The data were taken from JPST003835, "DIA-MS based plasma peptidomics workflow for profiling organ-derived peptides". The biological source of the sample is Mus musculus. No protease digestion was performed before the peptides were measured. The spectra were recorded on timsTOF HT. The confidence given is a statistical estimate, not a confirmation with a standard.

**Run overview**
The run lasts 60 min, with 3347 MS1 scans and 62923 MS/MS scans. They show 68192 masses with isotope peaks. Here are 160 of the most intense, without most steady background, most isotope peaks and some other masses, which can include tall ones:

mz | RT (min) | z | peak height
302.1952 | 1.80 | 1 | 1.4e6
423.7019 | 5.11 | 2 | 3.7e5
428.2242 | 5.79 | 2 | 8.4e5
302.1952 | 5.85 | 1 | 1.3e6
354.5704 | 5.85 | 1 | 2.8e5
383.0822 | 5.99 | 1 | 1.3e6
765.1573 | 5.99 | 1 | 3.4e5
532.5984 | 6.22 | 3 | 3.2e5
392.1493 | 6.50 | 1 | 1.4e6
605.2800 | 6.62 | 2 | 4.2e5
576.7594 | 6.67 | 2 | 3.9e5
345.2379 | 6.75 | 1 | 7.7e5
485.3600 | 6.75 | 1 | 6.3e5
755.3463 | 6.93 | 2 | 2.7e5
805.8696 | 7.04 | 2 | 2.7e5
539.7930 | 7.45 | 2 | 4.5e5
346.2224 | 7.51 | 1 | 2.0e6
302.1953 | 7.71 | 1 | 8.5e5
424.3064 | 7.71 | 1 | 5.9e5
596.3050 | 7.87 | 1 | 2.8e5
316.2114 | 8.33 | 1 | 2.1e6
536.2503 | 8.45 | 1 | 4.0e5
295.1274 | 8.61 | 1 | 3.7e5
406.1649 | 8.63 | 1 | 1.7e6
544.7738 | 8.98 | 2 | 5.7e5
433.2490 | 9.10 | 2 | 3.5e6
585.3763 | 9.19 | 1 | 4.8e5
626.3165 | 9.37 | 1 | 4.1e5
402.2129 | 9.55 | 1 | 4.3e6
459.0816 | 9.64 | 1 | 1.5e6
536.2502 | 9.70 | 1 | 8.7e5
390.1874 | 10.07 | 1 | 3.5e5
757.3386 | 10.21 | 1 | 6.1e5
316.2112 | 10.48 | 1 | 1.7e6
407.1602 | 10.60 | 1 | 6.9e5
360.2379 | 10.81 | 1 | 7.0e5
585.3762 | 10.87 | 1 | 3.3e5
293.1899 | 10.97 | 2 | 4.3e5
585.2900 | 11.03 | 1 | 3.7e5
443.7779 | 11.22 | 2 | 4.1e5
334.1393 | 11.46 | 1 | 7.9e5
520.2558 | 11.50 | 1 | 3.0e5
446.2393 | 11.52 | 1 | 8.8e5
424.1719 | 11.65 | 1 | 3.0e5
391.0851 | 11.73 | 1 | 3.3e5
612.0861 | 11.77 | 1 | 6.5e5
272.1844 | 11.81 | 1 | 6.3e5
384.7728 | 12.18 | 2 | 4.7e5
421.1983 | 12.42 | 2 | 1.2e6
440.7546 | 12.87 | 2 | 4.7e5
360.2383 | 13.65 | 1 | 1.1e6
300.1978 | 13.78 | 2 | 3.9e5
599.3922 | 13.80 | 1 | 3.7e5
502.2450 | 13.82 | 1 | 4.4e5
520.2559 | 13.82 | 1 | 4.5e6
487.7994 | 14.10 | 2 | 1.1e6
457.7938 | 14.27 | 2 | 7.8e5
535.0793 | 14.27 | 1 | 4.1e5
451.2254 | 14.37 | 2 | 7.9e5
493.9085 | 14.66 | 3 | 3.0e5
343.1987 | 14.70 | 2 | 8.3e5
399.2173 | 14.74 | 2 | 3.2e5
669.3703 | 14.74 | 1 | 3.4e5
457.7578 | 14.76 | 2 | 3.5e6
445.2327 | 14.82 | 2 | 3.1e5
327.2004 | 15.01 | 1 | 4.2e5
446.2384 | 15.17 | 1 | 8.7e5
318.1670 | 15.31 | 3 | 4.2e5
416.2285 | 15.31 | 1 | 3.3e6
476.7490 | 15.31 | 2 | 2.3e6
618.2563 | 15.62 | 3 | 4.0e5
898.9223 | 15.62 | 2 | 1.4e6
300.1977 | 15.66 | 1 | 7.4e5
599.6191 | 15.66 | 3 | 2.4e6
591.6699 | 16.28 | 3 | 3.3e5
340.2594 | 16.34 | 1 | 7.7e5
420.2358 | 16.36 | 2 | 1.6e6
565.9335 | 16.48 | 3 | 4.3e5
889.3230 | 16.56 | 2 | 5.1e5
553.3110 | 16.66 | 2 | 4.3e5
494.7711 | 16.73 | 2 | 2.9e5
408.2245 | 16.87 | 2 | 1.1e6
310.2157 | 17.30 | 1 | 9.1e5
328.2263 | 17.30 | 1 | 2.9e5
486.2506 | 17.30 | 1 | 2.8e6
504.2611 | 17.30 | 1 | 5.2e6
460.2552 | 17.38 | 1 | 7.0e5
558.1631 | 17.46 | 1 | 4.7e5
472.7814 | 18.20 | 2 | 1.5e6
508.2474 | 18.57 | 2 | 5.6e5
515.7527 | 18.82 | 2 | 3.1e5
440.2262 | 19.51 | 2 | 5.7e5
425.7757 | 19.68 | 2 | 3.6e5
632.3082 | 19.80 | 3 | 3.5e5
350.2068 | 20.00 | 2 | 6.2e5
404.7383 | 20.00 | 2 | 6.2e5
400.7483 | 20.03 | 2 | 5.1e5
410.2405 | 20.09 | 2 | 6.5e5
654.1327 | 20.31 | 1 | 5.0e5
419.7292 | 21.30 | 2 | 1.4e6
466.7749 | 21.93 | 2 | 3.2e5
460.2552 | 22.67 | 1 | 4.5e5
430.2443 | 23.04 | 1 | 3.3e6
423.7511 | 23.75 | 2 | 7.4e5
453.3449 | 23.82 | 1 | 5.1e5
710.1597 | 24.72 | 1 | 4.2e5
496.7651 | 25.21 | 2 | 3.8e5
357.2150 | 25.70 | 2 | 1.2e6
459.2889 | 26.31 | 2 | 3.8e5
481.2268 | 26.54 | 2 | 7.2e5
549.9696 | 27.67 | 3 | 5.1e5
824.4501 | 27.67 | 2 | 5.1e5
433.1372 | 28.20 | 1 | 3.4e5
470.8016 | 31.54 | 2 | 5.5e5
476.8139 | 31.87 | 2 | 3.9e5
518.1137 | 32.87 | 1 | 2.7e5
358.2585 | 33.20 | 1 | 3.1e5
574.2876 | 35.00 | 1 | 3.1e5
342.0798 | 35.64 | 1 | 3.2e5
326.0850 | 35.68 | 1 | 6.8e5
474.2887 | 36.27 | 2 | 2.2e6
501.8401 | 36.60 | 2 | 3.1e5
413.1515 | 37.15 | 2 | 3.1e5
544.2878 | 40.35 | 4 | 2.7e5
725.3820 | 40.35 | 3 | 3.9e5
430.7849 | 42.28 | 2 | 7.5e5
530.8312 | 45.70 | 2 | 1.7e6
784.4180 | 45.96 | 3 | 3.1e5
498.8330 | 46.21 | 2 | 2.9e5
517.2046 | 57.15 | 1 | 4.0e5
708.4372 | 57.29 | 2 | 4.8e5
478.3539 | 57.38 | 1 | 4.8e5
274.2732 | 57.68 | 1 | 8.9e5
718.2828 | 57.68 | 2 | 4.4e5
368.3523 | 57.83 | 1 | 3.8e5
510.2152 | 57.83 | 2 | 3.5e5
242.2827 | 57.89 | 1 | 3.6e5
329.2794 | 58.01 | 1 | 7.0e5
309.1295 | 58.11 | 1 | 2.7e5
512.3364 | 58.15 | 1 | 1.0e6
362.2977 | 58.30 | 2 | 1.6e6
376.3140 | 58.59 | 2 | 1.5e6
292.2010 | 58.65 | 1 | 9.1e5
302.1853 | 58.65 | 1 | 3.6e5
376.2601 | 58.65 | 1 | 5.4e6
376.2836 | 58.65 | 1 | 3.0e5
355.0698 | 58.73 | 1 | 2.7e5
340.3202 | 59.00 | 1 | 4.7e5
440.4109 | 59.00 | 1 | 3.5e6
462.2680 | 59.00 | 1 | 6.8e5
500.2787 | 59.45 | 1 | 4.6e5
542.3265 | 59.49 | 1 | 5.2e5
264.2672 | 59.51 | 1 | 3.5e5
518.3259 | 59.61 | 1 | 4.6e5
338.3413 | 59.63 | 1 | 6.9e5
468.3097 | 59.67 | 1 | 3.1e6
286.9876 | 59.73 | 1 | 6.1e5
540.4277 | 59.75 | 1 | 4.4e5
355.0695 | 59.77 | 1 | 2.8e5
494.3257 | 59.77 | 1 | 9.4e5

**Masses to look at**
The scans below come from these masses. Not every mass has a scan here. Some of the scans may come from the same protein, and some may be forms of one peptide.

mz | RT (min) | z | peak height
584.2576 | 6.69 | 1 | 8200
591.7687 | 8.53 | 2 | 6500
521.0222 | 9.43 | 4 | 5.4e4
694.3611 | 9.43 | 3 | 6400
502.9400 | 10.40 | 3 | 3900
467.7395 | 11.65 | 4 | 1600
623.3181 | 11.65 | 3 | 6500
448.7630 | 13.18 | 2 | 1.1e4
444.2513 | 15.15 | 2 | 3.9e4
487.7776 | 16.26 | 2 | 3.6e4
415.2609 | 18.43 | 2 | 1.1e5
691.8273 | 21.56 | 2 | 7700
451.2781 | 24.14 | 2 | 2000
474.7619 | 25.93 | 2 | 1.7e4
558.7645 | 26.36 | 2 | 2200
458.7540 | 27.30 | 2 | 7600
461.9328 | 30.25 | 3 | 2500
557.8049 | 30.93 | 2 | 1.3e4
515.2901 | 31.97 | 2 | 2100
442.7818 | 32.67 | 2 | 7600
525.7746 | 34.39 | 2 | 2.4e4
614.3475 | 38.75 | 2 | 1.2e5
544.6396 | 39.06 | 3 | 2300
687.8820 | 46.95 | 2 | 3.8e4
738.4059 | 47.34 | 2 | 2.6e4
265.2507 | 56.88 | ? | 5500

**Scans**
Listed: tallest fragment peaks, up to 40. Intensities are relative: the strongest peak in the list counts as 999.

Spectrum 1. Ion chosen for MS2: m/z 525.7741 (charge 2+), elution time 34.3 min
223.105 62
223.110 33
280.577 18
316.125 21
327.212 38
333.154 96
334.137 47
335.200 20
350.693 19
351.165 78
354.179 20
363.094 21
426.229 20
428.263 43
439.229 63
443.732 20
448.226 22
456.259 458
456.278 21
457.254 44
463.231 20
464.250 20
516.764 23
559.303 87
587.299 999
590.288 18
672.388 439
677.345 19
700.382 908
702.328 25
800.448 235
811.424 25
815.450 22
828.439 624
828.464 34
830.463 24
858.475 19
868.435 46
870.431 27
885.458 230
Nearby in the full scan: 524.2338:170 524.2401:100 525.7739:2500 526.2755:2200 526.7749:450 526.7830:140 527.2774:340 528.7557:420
Proposed sequence: RGLEMLQGF
P(correct): 99%
Also possible: none close
Source protein: Stimulated by retinoic acid gene 6 protein-like (Stra6l, Q9DBN1)
Annotation: 223.110 y2 | 351.165 y3 | 464.250 y4 | 327.212 b3 | 456.259 b4 | 587.299 b5 | 700.382 b6 | 350.693 b6^2 | 828.439 b7 | 885.458 b8 | 333.154 y3-H2O | 334.137 y3-NH3 | 439.229 b4-NH3 | 811.424 b7-NH3 | 868.435 b8-NH3 | 428.263 a4 | 559.303 a5 | 672.388 a6 | 800.448 a7 | 516.764 p-H2O^2

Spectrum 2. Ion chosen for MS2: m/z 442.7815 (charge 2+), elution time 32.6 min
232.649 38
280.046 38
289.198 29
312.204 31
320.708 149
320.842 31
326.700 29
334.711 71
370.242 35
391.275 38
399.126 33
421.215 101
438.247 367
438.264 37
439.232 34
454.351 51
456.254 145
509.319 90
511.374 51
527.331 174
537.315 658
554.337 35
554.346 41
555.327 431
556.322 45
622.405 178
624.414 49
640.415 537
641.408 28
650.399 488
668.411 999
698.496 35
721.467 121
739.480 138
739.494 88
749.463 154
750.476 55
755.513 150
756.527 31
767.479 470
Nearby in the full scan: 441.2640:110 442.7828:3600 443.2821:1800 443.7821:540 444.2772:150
Proposed sequence: EGLRVLVV
P(correct): 99%
Also possible: none close
Source protein: Probable phospholipid-transporting ATPase IIA (Atp9a, O70228)
Annotation: 698.496 y6 | 755.513 y7 | 456.254 b4 | 555.327 b5 | 668.411 b6 | 334.711 b6^2 | 767.479 b7 | 438.247 b4-H2O | 439.232 b4-NH3 | 537.315 b5-H2O | 650.399 b6-H2O | 749.463 b7-H2O | 527.331 a5 | 640.415 a6 | 739.480 a7

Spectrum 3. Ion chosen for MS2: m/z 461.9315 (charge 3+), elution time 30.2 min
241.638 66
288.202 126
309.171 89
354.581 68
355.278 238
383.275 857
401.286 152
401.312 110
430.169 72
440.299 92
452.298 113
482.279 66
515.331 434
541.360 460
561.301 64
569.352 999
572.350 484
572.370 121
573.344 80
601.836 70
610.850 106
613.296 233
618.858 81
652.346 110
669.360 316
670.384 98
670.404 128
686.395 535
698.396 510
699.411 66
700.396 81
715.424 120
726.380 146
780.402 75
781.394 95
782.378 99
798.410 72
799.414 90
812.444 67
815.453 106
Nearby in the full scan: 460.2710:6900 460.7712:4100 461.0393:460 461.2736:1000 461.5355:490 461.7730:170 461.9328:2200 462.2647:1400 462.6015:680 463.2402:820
Proposed sequence: RLLWENGNLLR
P(correct): 99%
Also possible: none close
Source protein: Complement C3 (C3, P01027)
Annotation: 288.202 y2 | 401.286 y3 | 515.331 y4 | 572.350 y5 | 686.395 y6 | 383.275 b3 | 569.352 b4 | 698.396 b5 | 812.444 b6 | 669.360 y6-NH3 | 798.410 y7-NH3 | 355.278 a3 | 541.360 a4 | 670.404 a5 | 430.169 internal WEN

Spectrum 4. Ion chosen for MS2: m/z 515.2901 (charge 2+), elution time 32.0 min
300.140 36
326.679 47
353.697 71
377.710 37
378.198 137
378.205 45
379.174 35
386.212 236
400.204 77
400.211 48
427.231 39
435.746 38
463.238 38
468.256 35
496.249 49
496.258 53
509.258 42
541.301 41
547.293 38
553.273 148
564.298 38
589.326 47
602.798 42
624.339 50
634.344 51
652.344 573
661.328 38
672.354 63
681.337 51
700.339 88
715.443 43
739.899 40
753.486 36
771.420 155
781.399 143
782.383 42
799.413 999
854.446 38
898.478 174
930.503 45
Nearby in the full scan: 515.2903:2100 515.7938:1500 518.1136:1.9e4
Proposed sequence: VGTTHGVFVL
P(correct): 99%
Also possible: none close
Source protein: Fucose-1-phosphate guanylyltransferase (Fpgt, G5E8F4)
Annotation: 930.503 y9 | 496.249 b5 | 553.273 b6 | 652.344 b7 | 326.679 b7^2 | 799.413 b8 | 400.211 b8^2 | 898.478 b9 | 377.710 y7-H2O^2 | 781.399 b8-H2O | 468.256 a5 | 771.420 a8

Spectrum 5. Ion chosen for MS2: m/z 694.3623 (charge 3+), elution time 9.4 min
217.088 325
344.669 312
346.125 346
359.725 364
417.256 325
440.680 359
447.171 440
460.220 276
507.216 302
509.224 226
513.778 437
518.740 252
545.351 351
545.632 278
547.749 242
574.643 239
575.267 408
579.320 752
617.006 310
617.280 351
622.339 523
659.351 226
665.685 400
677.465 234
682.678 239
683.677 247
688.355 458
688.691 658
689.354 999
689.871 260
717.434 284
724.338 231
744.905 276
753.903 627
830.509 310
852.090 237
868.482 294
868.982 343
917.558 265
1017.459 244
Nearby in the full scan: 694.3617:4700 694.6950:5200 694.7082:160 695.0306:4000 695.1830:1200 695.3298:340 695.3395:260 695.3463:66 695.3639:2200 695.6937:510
Proposed sequence: SEETKQNEAFSLTAKGKGR
P(correct): 99%
Also possible: none close
Source protein: Complement C3 (C3, P01027)
Annotation: 417.256 y4 | 545.351 y5 | 717.434 y7 | 830.509 y8 | 917.558 y9 | 689.871 y13^2 | 753.903 y14^2 | 868.482 y16^2 | 579.320 y16^3 | 346.125 b3 | 447.171 b4 | 575.267 b5 | 1017.459 b9 | 509.224 b9^2 | 744.905 y14-H2O^2 | 617.280 b11-H2O^2 | 724.338 b13-H2O^2 | 688.355 p-H2O^3 | 688.691 p-NH3^3 | 868.982 y16^2+i

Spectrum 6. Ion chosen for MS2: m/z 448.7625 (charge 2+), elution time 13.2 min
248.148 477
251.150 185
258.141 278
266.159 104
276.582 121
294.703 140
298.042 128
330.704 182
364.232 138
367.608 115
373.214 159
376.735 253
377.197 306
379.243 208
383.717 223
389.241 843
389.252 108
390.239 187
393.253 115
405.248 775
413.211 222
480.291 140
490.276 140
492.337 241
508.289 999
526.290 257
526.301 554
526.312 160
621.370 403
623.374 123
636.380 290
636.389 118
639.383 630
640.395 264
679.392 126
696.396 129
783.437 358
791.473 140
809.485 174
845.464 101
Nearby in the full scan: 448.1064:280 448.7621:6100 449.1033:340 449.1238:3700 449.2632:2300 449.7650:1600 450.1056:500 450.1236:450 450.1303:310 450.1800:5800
Proposed sequence: SGLLHKEL
P(correct): 99%
Also possible: none close
Source protein: WD repeat-containing protein 11 (Wdr11, Q8K1X1)
Annotation: 389.241 y3 | 526.301 y4 | 639.383 y5 | 376.735 y6^2 | 809.485 y7 | 405.248 y7^2 | 258.141 b3 | 508.289 b5 | 636.380 b6 | 621.370 y5-H2O | 791.473 y7-H2O | 490.276 b5-H2O | 480.291 a5 | 251.150 internal LH | 364.232 internal LLH | 379.243 internal LHK

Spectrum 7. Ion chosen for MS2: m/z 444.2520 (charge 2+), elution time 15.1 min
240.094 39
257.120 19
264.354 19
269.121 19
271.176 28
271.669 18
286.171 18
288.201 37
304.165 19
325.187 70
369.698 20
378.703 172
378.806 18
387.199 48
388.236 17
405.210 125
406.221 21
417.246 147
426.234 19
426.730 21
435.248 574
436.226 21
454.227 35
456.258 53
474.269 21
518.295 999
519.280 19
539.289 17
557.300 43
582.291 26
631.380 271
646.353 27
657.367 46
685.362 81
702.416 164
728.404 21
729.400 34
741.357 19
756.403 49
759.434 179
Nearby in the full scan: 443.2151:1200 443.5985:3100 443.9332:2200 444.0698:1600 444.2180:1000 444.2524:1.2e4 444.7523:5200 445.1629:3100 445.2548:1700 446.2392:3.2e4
Proposed sequence: QGAITERL
P(correct): 99%
Also possible: none close
Source protein: Receptor expression-enhancing protein 3 (Reep3, Q99KK1)
Annotation: 288.201 y2 | 417.246 y3 | 518.295 y4 | 631.380 y5 | 702.416 y6 | 759.434 y7 | 257.120 b3 | 756.403 b7 | 378.703 b7^2 | 271.176 y2-NH3 | 240.094 b3-NH3 | 454.227 b5-NH3 | 582.291 b6-H2O | 369.698 b7-H2O^2 | 728.404 a7 | 435.248 p-H2O^2 | 387.199 internal TER

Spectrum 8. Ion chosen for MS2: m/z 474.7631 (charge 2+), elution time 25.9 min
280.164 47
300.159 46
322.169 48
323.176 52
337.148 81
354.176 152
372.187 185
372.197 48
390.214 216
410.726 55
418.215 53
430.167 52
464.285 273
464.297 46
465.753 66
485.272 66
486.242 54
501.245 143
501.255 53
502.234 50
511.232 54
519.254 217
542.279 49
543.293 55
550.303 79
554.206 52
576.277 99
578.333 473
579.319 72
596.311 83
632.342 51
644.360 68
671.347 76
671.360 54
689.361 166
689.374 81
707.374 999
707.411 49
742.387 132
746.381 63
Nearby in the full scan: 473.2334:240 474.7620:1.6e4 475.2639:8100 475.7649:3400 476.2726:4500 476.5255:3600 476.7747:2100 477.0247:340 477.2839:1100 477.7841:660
Proposed sequence: AGIENKFGL
P(correct): 99%
Also possible: none close
Source protein: Electrogenic aspartate/glutamate antiporter SLC25A13, mitochondrial (Slc25a13, Q9QXX4) (or a close relative)
Annotation: 464.285 y4 | 578.333 y5 | 707.374 y6 | 410.726 y7^2 | 689.361 y6-H2O | 596.311 b6-NH3 | 742.387 b7-H2O | 372.187 b7-NH3^2 | 465.753 p-H2O^2 | 390.214 internal NKF | 485.272 internal IENK | 519.254 internal ENKF

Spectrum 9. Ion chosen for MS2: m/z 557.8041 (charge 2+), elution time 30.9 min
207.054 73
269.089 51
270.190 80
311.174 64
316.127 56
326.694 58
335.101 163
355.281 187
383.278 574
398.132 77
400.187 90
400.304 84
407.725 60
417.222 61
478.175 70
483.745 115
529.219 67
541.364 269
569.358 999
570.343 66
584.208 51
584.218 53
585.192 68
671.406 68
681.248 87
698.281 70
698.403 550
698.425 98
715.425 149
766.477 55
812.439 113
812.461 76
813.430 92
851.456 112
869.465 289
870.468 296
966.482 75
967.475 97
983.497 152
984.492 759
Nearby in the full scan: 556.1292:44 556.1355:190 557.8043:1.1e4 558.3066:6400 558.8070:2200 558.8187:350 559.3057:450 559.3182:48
Compared with scan 3, this peptide measures about 269.18 Da lighter. Recurring here: scan 3's b3, b4, b5 and b6.
Proposed sequence: RLLWENGNL
P(correct): 99%
Also possible: none close
Source protein: Complement C3 (C3, P01027)
Annotation: 270.190 b2 | 383.278 b3 | 569.358 b4 | 698.403 b5 | 812.439 b6 | 869.465 b7 | 983.497 b8 | 400.187 y4-NH3 | 529.219 y5-NH3 | 851.456 b7-H2O | 966.482 b8-NH3 | 483.745 b8-NH3^2 | 355.281 a3 | 541.364 a4 | 316.127 internal WE | 870.468 b7+i

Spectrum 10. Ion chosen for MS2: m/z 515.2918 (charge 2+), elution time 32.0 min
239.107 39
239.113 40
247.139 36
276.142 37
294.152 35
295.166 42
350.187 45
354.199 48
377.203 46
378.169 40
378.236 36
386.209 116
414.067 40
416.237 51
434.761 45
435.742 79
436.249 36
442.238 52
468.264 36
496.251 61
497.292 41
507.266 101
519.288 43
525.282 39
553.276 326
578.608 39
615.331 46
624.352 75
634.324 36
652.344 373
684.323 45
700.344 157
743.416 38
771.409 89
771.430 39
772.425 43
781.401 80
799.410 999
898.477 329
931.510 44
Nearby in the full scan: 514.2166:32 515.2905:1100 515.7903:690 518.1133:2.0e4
The same precursor as scan 4 and at about the same time. Recurring here: scan 4's b5, b6, b7, b8 and b9.
Proposed sequence: VGTTHGVFVL
P(correct): 99%
Also possible: none close
Source protein: Fucose-1-phosphate guanylyltransferase (Fpgt, G5E8F4)
Annotation: 378.236 y3 | 772.425 y7 | 496.251 b5 | 553.276 b6 | 652.344 b7 | 799.410 b8 | 898.477 b9 | 634.324 b7-H2O | 781.401 b8-H2O | 525.282 a6 | 239.113 internal TH

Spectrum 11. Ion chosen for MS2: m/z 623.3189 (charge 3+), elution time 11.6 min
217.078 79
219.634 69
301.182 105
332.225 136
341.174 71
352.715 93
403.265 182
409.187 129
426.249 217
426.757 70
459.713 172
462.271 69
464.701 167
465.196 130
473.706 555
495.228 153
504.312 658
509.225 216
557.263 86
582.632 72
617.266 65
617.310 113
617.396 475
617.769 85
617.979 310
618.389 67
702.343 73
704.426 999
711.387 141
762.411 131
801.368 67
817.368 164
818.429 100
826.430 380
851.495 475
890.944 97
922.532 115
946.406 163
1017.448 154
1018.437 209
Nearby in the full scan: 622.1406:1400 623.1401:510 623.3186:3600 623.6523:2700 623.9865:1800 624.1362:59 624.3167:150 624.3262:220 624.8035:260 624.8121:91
Against scan 5, this peptide measures about 213.13 Da lighter. Recurring here: scan 5's b9 and b9^2. Moved by the same mass: scan 5's y5 to 332.225 (y3 here), y7 to 504.312 (y5 here), y9 to 704.426 (y7 here).
Proposed sequence: SEETKQNEAFSLTAKGK
P(correct): 99%
Also possible: none close
Source protein: Complement C3 (C3, P01027)
Annotation: 332.225 y3 | 403.265 y4 | 504.312 y5 | 617.396 y6 | 704.426 y7 | 352.715 y7^2 | 851.495 y8 | 426.249 y8^2 | 922.532 y9 | 711.387 y13^2 | 826.430 y15^2 | 890.944 y16^2 | 217.078 b2 | 817.368 b7 | 409.187 b7^2 | 946.406 b8 | 473.706 b8^2 | 1017.448 b9 | 509.225 b9^2 | 464.701 b8-H2O^2 | 465.196 b8-NH3^2 | 617.266 b11-H2O^2 | 617.310 p-H2O^3 | 617.769 b11-H2O^2+i

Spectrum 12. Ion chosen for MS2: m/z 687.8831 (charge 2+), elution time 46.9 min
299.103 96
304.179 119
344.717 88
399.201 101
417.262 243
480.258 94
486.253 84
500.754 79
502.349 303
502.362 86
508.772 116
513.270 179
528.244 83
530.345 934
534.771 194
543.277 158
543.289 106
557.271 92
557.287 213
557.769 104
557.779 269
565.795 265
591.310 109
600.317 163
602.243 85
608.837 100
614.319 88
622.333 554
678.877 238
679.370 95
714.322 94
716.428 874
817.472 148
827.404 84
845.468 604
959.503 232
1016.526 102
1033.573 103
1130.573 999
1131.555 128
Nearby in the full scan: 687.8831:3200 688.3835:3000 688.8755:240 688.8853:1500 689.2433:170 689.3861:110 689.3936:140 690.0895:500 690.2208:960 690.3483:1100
Proposed sequence: FRLLWENGNLL
P(correct): 99%
Also possible: none close
Source protein: Complement C3 (C3, P01027)
Annotation: 304.179 b2 | 417.262 b3 | 530.345 b4 | 716.428 b5 | 845.468 b6 | 959.503 b7 | 480.258 b7^2 | 1016.526 b8 | 508.772 b8^2 | 1130.573 b9 | 565.795 b9^2 | 622.333 b10^2 | 513.270 y5-NH3 | 827.404 y7-H2O | 557.271 b9-NH3^2 | 502.349 a4 | 817.472 a6 | 678.877 p-H2O^2 | 679.370 p-NH3^2 | 399.201 internal NGNL | 557.769 b9-NH3^2+i

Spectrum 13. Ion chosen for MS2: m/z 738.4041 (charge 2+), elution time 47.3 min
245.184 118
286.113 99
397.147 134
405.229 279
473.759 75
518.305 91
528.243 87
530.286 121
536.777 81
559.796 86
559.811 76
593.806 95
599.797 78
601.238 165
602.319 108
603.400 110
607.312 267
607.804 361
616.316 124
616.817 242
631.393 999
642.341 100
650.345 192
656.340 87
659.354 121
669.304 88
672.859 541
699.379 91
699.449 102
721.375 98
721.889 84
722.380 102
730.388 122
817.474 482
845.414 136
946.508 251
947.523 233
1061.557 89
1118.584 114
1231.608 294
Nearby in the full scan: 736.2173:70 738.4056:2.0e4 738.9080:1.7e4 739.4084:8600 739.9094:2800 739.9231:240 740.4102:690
Compared with scan 12, the neutral mass is about 101.04 Da heavier. Moved by the same mass: scan 12's b2 to 405.229 (b3 here), b3 to 518.305 (b4 here), b4 to 631.393 (b5 here), b5 to 817.474 (b6 here), b6 to 946.508 (b7 here).
Proposed sequence: TFRLLWENGNLL
P(correct): 99%
Also possible: none close
Source protein: Complement C3 (C3, P01027)
Annotation: 245.184 y2 | 530.286 y5 | 845.414 y7 | 405.229 b3 | 518.305 b4 | 631.393 b5 | 817.474 b6 | 946.508 b7 | 473.759 b7^2 | 1231.608 b10 | 616.316 b10^2 | 672.859 b11^2 | 607.312 b10-H2O^2 | 607.804 b10-NH3^2 | 603.400 a5 | 286.113 internal NGN

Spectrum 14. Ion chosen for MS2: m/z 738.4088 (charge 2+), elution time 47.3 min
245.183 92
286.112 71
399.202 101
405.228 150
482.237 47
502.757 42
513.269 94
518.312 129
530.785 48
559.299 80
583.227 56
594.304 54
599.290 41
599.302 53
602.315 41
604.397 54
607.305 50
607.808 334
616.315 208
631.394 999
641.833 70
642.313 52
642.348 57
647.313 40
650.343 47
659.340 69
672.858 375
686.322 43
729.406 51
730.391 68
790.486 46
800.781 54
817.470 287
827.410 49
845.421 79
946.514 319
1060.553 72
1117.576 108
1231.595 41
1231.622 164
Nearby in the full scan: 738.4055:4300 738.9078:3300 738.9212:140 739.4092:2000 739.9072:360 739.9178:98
Same precursor as scan 13 and at about the same time. The peaks in common include that scan's b5, b6, b7, b10, b10^2, b11^2, y2 and y7.
Proposed sequence: TFRLLWENGNLL
P(correct): 99%
Also possible: none close
Source protein: Complement C3 (C3, P01027)
Annotation: 245.183 y2 | 659.340 y6 | 845.421 y7 | 405.228 b3 | 518.312 b4 | 631.394 b5 | 817.470 b6 | 946.514 b7 | 1060.553 b8 | 530.785 b8^2 | 1117.576 b9 | 559.299 b9^2 | 1231.622 b10 | 616.315 b10^2 | 672.858 b11^2 | 513.269 y5-NH3 | 642.313 y6-NH3 | 827.410 y7-H2O | 607.305 b10-H2O^2 | 607.808 b10-NH3^2 | 729.406 p-H2O^2 | 399.202 internal NGNL

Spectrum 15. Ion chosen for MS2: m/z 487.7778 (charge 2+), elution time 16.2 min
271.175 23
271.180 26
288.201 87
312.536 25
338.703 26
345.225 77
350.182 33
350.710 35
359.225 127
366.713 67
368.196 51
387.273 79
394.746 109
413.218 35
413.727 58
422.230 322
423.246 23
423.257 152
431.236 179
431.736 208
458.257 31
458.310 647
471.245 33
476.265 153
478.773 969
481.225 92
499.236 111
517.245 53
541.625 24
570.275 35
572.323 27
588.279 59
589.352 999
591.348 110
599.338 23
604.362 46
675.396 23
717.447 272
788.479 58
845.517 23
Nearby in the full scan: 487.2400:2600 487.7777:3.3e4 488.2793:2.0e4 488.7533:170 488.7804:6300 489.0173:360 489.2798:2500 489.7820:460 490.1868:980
Proposed sequence: EGAKMAVRL
P(correct): 99%
Also possible: none close
Source protein: Junction plakoglobin (Jup, Q02257) (or a close relative)
Annotation: 288.201 y2 | 387.273 y3 | 458.310 y4 | 589.352 y5 | 717.447 y6 | 359.225 y6^2 | 788.479 y7 | 394.746 y7^2 | 423.257 y8^2 | 517.245 b5 | 588.279 b6 | 422.230 b8^2 | 271.175 y2-NH3 | 572.323 y5-NH3 | 350.710 y6-NH3^2 | 368.196 b4-H2O | 499.236 b5-H2O | 570.275 b6-H2O | 478.773 p-H2O^2 | 458.257 internal MAVR

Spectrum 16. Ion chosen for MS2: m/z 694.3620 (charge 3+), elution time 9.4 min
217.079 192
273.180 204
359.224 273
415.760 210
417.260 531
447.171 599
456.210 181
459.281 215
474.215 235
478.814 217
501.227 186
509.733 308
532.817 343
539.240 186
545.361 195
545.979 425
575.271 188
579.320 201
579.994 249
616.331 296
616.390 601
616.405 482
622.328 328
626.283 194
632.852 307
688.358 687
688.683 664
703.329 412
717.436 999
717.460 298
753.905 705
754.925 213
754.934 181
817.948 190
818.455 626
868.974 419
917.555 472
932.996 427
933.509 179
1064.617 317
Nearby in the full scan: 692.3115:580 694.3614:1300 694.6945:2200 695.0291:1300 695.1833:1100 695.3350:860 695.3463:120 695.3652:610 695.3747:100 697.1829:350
The same precursor as scan 5 and at about the same time. Recurring here: that scan's b4, b5, y4, y5, y7, y9, y14^2 and y16^3.
Proposed sequence: SEETKQNEAFSLTAKGKGR
P(correct): 99%
Also possible: none close
Source protein: Complement C3 (C3, P01027)
Annotation: 417.260 y4 | 545.361 y5 | 273.180 y5^2 | 616.390 y6 | 717.436 y7 | 359.224 y7^2 | 415.760 y8^2 | 917.555 y9 | 459.281 y9^2 | 1064.617 y10 | 532.817 y10^2 | 632.852 y12^2 | 753.905 y14^2 | 817.948 y15^2 | 579.320 y16^3 | 932.996 y17^2 | 217.079 b2 | 447.171 b4 | 575.271 b5 | 703.329 b6 | 626.283 b11^2 | 688.358 p-H2O^3 | 688.683 p-NH3^3

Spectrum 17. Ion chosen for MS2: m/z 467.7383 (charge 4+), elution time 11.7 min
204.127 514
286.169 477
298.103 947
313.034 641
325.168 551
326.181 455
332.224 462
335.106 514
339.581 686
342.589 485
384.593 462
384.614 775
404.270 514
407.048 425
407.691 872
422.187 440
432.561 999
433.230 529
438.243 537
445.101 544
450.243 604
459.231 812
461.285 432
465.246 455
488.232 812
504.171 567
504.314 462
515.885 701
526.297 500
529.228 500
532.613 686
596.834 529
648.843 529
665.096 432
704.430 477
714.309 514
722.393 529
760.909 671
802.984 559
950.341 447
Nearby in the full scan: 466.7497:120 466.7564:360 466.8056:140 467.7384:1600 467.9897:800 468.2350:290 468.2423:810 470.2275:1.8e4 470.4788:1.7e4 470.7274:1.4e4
Same neutral mass as scan 11, in a different charge state and at about the same time. The peaks in common include that scan's y3, y5 and y7.
Proposed sequence: SEETKQNEAFSLTAKGK
P(correct): 90%
Also possible: none close
Source protein: Complement C3 (C3, P01027)
Annotation: 332.224 y3 | 504.314 y5 | 704.430 y7 | 526.297 y10^2

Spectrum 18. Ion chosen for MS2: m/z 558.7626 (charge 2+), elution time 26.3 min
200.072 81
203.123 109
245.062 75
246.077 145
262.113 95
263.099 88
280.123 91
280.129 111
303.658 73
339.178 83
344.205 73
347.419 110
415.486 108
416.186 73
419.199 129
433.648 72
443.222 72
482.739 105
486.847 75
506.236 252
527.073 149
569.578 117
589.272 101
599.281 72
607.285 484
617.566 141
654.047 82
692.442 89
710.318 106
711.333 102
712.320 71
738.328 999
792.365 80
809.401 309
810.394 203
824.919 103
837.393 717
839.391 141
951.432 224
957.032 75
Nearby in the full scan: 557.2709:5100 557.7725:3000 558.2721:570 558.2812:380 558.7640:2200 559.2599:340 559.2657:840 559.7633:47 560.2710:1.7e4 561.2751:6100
Proposed sequence: RGYETMVNF
P(correct): 99%
Also possible: none close
Source protein: Receptor expression-enhancing protein 3 (Reep3, Q99KK1)
Annotation: 280.129 y2 | 506.236 b4 | 607.285 b5 | 738.328 b6 | 837.393 b7 | 419.199 b7^2 | 951.432 b8 | 263.099 y2-NH3 | 589.272 b5-H2O | 809.401 a7

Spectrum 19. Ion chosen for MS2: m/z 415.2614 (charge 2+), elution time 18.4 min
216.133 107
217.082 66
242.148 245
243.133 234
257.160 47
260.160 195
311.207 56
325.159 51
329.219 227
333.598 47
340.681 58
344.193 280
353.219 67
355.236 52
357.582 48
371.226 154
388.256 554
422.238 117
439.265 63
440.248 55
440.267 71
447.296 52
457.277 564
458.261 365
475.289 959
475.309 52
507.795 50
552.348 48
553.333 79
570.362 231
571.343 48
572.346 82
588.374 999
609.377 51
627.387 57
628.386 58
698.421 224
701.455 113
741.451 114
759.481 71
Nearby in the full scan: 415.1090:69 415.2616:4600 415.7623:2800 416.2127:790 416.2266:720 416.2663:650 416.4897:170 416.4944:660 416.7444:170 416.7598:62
Proposed sequence: QLISKQL
P(correct): 80%
Also possible: anything else, 20%
Annotation: 260.160 y2 | 388.256 y3 | 475.289 y4 | 588.374 y5 | 701.455 y6 | 242.148 b2 | 355.236 b3 | 570.362 b5 | 698.421 b6 | 243.133 y2-NH3 | 371.226 y3-NH3 | 457.277 y4-H2O | 458.261 y4-NH3 | 571.343 y5-NH3 | 552.348 b5-H2O | 553.333 b5-NH3 | 216.133 internal SK | 257.160 internal KQ | 311.207 internal ISK-H2O | 329.219 internal ISK | 344.193 internal SKQ

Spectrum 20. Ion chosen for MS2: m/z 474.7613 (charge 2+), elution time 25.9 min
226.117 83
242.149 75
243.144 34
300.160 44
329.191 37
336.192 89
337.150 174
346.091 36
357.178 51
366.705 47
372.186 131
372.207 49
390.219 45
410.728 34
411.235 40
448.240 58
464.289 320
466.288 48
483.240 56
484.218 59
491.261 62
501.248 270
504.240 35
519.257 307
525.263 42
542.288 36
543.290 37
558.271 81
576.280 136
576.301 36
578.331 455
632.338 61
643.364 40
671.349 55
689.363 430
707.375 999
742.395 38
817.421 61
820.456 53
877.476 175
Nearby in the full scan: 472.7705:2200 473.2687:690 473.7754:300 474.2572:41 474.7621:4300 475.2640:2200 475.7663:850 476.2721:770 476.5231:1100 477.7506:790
The same precursor as scan 8 and at about the same time. Shared peaks include that scan's y4, y5, y6 and y7^2.
Proposed sequence: AGIENKFGL
P(correct): 99%
Also possible: none close
Source protein: Electrogenic aspartate/glutamate antiporter SLC25A13, mitochondrial (Slc25a13, Q9QXX4) (or a close relative)
Annotation: 336.192 y3 | 464.289 y4 | 578.331 y5 | 707.375 y6 | 820.456 y7 | 410.728 y7^2 | 877.476 y8 | 242.149 b3 | 817.421 b8 | 689.363 y6-H2O | 742.395 b7-H2O | 372.186 b7-NH3^2 | 243.144 internal NK | 357.178 internal IEN | 519.257 internal ENKF

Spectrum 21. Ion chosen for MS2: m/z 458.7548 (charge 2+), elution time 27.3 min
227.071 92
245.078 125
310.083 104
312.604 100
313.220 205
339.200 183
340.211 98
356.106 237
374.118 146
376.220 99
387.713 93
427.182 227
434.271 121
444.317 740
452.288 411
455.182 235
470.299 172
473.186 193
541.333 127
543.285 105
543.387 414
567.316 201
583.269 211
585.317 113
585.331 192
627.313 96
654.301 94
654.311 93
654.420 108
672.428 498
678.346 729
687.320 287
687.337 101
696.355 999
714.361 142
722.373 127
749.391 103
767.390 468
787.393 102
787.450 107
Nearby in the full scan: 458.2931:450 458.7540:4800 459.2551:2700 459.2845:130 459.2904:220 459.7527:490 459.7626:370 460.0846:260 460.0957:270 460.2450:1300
Proposed sequence: EDEVKLAL
P(correct): 99%
Also possible: none close
Source protein: Heterogeneous nuclear ribonucleoprotein H (Hnrnph1, O35737) (or a close relative)
Annotation: 444.317 y4 | 543.387 y5 | 672.428 y6 | 787.450 y7 | 245.078 b2 | 374.118 b3 | 473.186 b4 | 714.361 b6 | 654.420 y6-H2O | 227.071 b2-H2O | 356.106 b3-H2O | 455.182 b4-H2O | 583.269 b5-H2O | 696.355 b6-H2O | 767.390 b7-H2O | 313.220 internal KLA | 470.299 internal EVKL

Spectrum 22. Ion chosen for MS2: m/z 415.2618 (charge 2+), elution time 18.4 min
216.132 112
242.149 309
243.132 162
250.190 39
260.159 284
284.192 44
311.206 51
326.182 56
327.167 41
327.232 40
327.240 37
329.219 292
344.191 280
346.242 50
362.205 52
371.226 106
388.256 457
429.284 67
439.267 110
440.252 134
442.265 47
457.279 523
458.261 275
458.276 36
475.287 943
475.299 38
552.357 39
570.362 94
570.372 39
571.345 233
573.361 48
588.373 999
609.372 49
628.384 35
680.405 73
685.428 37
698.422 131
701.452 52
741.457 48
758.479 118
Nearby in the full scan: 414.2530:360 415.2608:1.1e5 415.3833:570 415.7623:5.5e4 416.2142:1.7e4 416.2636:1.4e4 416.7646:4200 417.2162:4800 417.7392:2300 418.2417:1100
Proposed sequence: AGIISKQL
P(correct): 65%
Also possible: QLISKQL, 25%; AGLLSQKL, 5%
The evidence is split between these peptides.
Source protein: Programmed cell death protein 4 (Pdcd4, Q61823), if the peptide is right
Annotation (best match): 260.159 y2 | 388.256 y3 | 475.287 y4 | 588.373 y5 | 701.452 y6 | 758.479 y7 | 242.149 b3 | 442.265 b5 | 570.362 b6 | 698.422 b7 | 243.132 y2-NH3 | 371.226 y3-NH3 | 457.279 y4-H2O | 458.261 y4-NH3 | 571.345 y5-NH3 | 741.457 y7-NH3 | 552.357 b6-H2O | 680.405 b7-H2O | 311.206 internal ISK-H2O | 326.182 internal SKQ-H2O | 329.219 internal ISK | 344.191 internal SKQ

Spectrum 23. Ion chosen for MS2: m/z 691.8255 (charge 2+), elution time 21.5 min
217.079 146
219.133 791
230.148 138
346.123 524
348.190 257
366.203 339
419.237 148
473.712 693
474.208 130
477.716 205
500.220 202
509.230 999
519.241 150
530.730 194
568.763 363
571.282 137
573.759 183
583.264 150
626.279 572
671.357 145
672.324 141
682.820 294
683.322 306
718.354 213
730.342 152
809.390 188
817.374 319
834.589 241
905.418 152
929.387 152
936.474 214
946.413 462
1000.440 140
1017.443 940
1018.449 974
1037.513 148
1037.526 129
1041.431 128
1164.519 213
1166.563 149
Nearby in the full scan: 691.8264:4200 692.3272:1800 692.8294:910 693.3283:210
Compared with scan 11, this peptide measures about 485.30 Da lighter. Recurring here: scan 11's b2, b7, b8, b8^2, b9 and b9^2. Shifted by that mass: scan 11's y7 to 219.133 (y2 here), y8 to 366.203 (y3 here).
Proposed sequence: SEETKQNEAFSL
P(correct): 99%
Also possible: none close
Source protein: Complement C3 (C3, P01027)
Annotation: 219.133 y2 | 366.203 y3 | 936.474 y8 | 1037.526 y9 | 1166.563 y10 | 217.079 b2 | 346.123 b3 | 817.374 b7 | 946.413 b8 | 473.712 b8^2 | 1017.443 b9 | 509.230 b9^2 | 1164.519 b10 | 626.279 b11^2 | 348.190 y3-H2O | 929.387 b8-NH3 | 1000.440 b9-NH3 | 500.220 b9-H2O^2 | 573.759 b10-H2O^2 | 682.820 p-H2O^2 | 683.322 p-NH3^2 | 230.148 internal TK | 1018.449 b9+i

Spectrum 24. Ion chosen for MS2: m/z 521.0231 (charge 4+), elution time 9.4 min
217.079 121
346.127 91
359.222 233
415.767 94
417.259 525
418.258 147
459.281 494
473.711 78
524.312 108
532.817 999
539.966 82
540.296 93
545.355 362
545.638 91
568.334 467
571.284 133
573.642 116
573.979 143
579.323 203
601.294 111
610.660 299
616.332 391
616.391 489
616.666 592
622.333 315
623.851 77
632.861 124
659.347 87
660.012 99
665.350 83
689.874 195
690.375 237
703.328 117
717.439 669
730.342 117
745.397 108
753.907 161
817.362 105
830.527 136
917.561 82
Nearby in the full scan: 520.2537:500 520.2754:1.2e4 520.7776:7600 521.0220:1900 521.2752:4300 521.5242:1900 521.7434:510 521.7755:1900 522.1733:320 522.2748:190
Same neutral mass as scan 16, at another charge and at about the same time. The peaks in common include that scan's y7^2, y8^2, y9, y9^2, y10^2, y12^2, y14^2 and y16^3.
Proposed sequence: SEETKQNEAFSLTAKGKGR
P(correct): 99%
Also possible: none close
Source protein: Complement C3 (C3, P01027)
Annotation: 417.259 y4 | 545.355 y5 | 616.391 y6 | 717.439 y7 | 359.222 y7^2 | 830.527 y8 | 415.767 y8^2 | 917.561 y9 | 459.281 y9^2 | 532.817 y10^2 | 568.334 y11^2 | 632.861 y12^2 | 689.874 y13^2 | 753.907 y14^2 | 545.638 y15^3 | 579.323 y16^3 | 622.333 y17^3 | 665.350 y18^3 | 217.079 b2 | 346.127 b3 | 703.328 b6 | 817.362 b7 | 473.711 b8^2 | 623.851 y12-H2O^2 | 745.397 y14-NH3^2 | 690.375 y13^2+i

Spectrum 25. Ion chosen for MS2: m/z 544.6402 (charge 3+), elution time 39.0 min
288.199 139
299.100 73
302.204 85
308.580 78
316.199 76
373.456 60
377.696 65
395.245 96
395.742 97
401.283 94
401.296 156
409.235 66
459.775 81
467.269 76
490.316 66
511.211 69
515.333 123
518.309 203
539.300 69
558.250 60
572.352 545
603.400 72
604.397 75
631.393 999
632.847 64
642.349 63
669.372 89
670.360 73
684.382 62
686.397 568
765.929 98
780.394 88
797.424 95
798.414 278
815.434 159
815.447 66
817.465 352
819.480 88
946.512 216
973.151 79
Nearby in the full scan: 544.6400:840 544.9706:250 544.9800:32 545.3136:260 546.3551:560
Relative to scan 14, this peptide measures about 156.10 Da heavier. Recurring here: that scan's b4, b5, b6 and b7. Moved by the same mass: scan 14's y2 to 401.283 (y3 here), y6 to 815.434 (y7 here).
Proposed sequence: TFRLLWENGNLLR
P(correct): 99%
Also possible: none close
Source protein: Complement C3 (C3, P01027)
Annotation: 288.199 y2 | 401.283 y3 | 515.333 y4 | 572.352 y5 | 686.397 y6 | 815.434 y7 | 765.929 y12^2 | 518.309 b4 | 631.393 b5 | 316.199 b5^2 | 817.465 b6 | 409.235 b6^2 | 946.512 b7 | 669.372 y6-NH3 | 797.424 y7-H2O | 798.414 y7-NH3 | 490.316 a4 | 603.400 a5

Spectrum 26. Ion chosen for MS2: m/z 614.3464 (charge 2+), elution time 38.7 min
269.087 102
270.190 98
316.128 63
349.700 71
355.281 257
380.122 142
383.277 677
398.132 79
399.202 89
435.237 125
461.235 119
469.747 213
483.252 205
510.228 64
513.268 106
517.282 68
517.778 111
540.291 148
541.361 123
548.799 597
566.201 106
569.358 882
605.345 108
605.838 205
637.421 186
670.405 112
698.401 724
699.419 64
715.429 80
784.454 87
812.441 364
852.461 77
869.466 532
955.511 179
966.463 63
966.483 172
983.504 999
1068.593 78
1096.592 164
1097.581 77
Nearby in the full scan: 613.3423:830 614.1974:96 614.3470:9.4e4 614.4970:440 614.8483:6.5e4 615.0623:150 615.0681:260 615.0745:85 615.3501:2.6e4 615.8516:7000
Against scan 9, the neutral mass is about 113.08 Da heavier. Recurring here: that scan's b2, b3, b4, b5, b6, b7 and b8.
Proposed sequence: RLLWENGNLL
P(correct): 99%
Also possible: none close
Source protein: Complement C3 (C3, P01027)
Annotation: 270.190 b2 | 383.277 b3 | 569.358 b4 | 698.401 b5 | 349.700 b5^2 | 812.441 b6 | 869.466 b7 | 435.237 b7^2 | 983.504 b8 | 1096.592 b9 | 548.799 b9^2 | 513.268 y5-NH3 | 966.483 b8-NH3 | 483.252 b8-H2O^2 | 540.291 b9-NH3^2 | 355.281 a3 | 541.361 a4 | 670.405 a5 | 955.511 a8 | 1068.593 a9 | 605.345 p-H2O^2 | 605.838 p-NH3^2 | 316.128 internal WE | 399.202 internal NGNL

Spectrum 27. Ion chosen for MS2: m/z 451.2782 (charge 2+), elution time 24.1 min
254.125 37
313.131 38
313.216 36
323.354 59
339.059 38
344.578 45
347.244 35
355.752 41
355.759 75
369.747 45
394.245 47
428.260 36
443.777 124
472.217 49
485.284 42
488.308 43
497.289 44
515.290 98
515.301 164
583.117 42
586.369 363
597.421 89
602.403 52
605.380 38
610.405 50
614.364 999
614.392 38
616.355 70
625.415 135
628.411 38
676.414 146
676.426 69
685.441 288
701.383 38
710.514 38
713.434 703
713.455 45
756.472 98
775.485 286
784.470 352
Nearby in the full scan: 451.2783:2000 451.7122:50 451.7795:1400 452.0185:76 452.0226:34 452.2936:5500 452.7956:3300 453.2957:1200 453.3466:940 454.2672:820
Proposed sequence: RGTLSVVAV
P(correct): 85%
Also possible: anything else, 15%
Source protein: Complement C3 (C3, P01027)
Annotation: 428.260 b4 | 515.290 b5 | 614.364 b6 | 713.434 b7 | 784.470 b8 | 497.289 b5-H2O | 586.369 a6 | 685.441 a7 | 756.472 a8

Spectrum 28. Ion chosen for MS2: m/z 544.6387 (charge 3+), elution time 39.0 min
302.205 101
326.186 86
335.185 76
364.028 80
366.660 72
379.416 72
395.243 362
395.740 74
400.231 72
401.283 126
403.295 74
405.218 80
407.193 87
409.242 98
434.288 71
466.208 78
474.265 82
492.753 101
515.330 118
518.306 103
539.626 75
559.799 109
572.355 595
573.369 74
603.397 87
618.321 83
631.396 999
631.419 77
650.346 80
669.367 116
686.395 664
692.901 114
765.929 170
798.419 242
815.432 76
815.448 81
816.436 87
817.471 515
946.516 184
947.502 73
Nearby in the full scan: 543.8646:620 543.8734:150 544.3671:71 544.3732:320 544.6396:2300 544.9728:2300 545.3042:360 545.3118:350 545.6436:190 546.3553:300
Same precursor as scan 25 and at about the same time. The peaks in common include that scan's b6^2, b7, y3, y4, y5, y6, y7 and y12^2.
Proposed sequence: TFRLLWENGNLLR
P(correct): 99%
Also possible: none close
Source protein: Complement C3 (C3, P01027)
Annotation: 401.283 y3 | 515.330 y4 | 572.355 y5 | 686.395 y6 | 815.432 y7 | 765.929 y12^2 | 405.218 b3 | 518.306 b4 | 631.396 b5 | 817.471 b6 | 409.242 b6^2 | 946.516 b7 | 669.367 y6-NH3 | 335.185 y6-NH3^2 | 798.419 y7-NH3 | 492.753 y8-NH3^2 | 400.231 b6-H2O^2 | 603.397 a5

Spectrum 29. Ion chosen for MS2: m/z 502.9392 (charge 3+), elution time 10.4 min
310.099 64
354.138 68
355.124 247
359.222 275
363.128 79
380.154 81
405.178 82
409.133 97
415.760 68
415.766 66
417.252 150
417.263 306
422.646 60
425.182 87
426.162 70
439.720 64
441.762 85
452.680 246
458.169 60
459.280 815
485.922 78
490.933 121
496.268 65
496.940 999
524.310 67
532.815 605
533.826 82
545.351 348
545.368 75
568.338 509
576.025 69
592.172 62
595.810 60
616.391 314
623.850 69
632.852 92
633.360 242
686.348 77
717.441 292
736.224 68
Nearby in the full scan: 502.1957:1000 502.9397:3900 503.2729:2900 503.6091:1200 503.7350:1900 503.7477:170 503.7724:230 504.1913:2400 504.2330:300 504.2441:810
Relative to scan 24, the neutral mass is about 574.27 Da lighter. Shared peaks include that scan's y6, y7, y7^2, y8^2, y9^2, y10^2, y11^2 and y12^2.
Proposed sequence: QNEAFSLTAKGKGR
P(correct): 99%
Also possible: none close
Source protein: Complement C3 (C3, P01027)
Annotation: 417.252 y4 | 545.351 y5 | 616.391 y6 | 717.441 y7 | 359.222 y7^2 | 415.766 y8^2 | 459.280 y9^2 | 532.815 y10^2 | 568.338 y11^2 | 632.852 y12^2 | 524.310 y10-NH3^2 | 623.850 y12-H2O^2 | 354.138 b3-H2O | 355.124 b3-NH3 | 425.182 b4-H2O | 426.162 b4-NH3 | 496.940 p-H2O^3

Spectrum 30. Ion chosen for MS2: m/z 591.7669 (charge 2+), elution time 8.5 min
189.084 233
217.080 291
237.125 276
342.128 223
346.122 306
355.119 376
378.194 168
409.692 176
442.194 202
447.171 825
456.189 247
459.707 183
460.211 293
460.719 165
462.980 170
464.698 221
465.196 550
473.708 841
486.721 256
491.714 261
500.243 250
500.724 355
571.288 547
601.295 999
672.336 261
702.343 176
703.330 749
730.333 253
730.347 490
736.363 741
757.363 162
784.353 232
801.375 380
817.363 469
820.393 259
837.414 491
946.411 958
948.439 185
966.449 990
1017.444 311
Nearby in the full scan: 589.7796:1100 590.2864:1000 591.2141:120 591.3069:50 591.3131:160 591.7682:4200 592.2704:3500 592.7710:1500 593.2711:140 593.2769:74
Relative to scan 23, this peptide measures about 200.12 Da lighter. Recurring here: that scan's b2, b3, b7, b8, b8^2 and b9. Shifted by that mass: scan 23's y8 to 736.363 (y6 here), y9 to 837.414 (y7 here), y10 to 966.449 (y8 here).
Proposed sequence: SEETKQNEAF
P(correct): 99%
Also possible: none close
Source protein: Complement C3 (C3, P01027)
Annotation: 237.125 y2 | 736.363 y6 | 837.414 y7 | 966.449 y8 | 217.080 b2 | 346.122 b3 | 447.171 b4 | 703.330 b6 | 817.363 b7 | 946.411 b8 | 473.708 b8^2 | 1017.444 b9 | 820.393 y7-NH3 | 948.439 y8-H2O | 464.698 b8-H2O^2 | 465.196 b8-NH3^2 | 500.724 b9-NH3^2 | 189.084 a2 | 500.243 internal KQNE

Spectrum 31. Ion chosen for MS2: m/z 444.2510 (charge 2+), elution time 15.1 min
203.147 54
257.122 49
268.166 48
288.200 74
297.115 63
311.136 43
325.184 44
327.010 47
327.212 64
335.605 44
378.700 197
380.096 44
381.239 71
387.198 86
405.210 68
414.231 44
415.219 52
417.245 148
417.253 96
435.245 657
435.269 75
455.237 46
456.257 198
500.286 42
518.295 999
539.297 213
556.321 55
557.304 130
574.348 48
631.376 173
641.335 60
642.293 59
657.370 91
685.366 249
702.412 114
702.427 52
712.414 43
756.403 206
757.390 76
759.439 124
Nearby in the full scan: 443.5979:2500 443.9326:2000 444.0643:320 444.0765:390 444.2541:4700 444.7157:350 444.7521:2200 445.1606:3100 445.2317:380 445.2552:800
The same precursor as scan 7 and at about the same time. Recurring here: scan 7's b7, b7^2, y2, y3, y4, y5, y6 and y7.
Proposed sequence: QGAITERL
P(correct): 99%
Also possible: none close
Source protein: Receptor expression-enhancing protein 3 (Reep3, Q99KK1)
Annotation: 288.200 y2 | 417.245 y3 | 518.295 y4 | 631.376 y5 | 702.412 y6 | 759.439 y7 | 257.122 b3 | 756.403 b7 | 378.700 b7^2 | 500.286 y4-H2O | 435.245 p-H2O^2 | 387.198 internal TER | 415.219 internal AITE

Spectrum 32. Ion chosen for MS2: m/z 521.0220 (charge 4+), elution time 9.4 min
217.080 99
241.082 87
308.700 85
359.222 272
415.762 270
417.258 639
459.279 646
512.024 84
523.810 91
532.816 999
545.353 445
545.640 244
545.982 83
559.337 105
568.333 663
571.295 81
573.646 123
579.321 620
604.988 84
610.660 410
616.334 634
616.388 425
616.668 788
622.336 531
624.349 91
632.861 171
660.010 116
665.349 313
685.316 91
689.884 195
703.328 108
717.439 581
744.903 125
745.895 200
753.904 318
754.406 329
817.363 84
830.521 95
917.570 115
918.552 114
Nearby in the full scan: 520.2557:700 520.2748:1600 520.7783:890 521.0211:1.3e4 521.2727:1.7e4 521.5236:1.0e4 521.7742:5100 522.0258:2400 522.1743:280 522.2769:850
Same precursor as scan 24 and at about the same time. Recurring here: scan 24's y11^2, y12^2, y13^2, y14^2, y15^3, y16^3, y17^3 and y18^3.
Proposed sequence: SEETKQNEAFSLTAKGKGR
P(correct): 99%
Also possible: none close
Source protein: Complement C3 (C3, P01027)
Annotation: 417.258 y4 | 545.353 y5 | 616.388 y6 | 308.700 y6^2 | 717.439 y7 | 359.222 y7^2 | 830.521 y8 | 415.762 y8^2 | 917.570 y9 | 459.279 y9^2 | 532.816 y10^2 | 568.333 y11^2 | 632.861 y12^2 | 689.884 y13^2 | 753.904 y14^2 | 545.640 y15^3 | 579.321 y16^3 | 622.336 y17^3 | 665.349 y18^3 | 217.080 b2 | 703.328 b6 | 817.363 b7 | 523.810 y10-H2O^2 | 559.337 y11-H2O^2 | 624.349 y12-NH3^2 | 744.903 y14-H2O^2 | 685.316 b6-H2O | 754.406 y14^2+i

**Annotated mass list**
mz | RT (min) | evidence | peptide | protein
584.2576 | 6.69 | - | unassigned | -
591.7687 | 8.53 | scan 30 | SEETKQNEAF | C3
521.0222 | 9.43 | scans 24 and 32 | SEETKQNEAFSLTAKGKGR | C3
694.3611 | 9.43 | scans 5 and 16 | SEETKQNEAFSLTAKGKGR | C3
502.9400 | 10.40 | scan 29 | QNEAFSLTAKGKGR | C3
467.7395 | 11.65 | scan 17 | SEETKQNEAFSLTAKGK | C3
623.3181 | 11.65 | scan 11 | SEETKQNEAFSLTAKGK | C3
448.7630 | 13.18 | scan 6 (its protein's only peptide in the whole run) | SGLLHKEL | Wdr11 (rests on one peptide)
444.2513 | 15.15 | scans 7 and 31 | QGAITERL | Reep3
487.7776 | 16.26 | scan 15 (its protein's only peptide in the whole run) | EGAKMAVRL | Jup (or a close relative) (rests on one peptide)
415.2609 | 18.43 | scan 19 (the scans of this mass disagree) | QLISKQL (uncertain) | -
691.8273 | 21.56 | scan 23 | SEETKQNEAFSL | C3
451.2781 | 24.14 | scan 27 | RGTLSVVAV | C3
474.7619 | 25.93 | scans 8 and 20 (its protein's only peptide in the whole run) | AGIENKFGL | Slc25a13 (or a close relative) (rests on one peptide)
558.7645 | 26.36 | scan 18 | RGYETMVNF | Reep3
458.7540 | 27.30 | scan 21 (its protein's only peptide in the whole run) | EDEVKLAL | Hnrnph1 (or a close relative) (rests on one peptide)
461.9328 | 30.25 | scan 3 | RLLWENGNLLR | C3
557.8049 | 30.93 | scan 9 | RLLWENGNL | C3
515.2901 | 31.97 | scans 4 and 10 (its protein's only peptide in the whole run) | VGTTHGVFVL | Fpgt (rests on one peptide)
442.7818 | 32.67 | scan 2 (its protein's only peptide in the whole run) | EGLRVLVV | Atp9a (rests on one peptide)
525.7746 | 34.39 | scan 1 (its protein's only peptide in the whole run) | RGLEMLQGF | Stra6l (rests on one peptide)
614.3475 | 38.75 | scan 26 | RLLWENGNLL | C3
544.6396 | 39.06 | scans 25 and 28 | TFRLLWENGNLLR | C3
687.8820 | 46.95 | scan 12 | FRLLWENGNLL | C3
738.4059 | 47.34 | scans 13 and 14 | TFRLLWENGNLL | C3
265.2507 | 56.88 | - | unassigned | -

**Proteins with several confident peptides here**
- Scans 3, 5, 9, 11, 12, 13, 14, 16, 17, 23, 24, 25, 26, 27, 28, 29, 30 and 32: 12 peptides of Complement C3 (C3, P01027). These scans cover residues 1308-1347 of its 1663 residues.
- Scans 7, 18 and 31: 2 peptides of Receptor expression-enhancing protein 3 (Reep3, Q99KK1). These scans cover residues 113-121 and 141-148 of its 254 residues.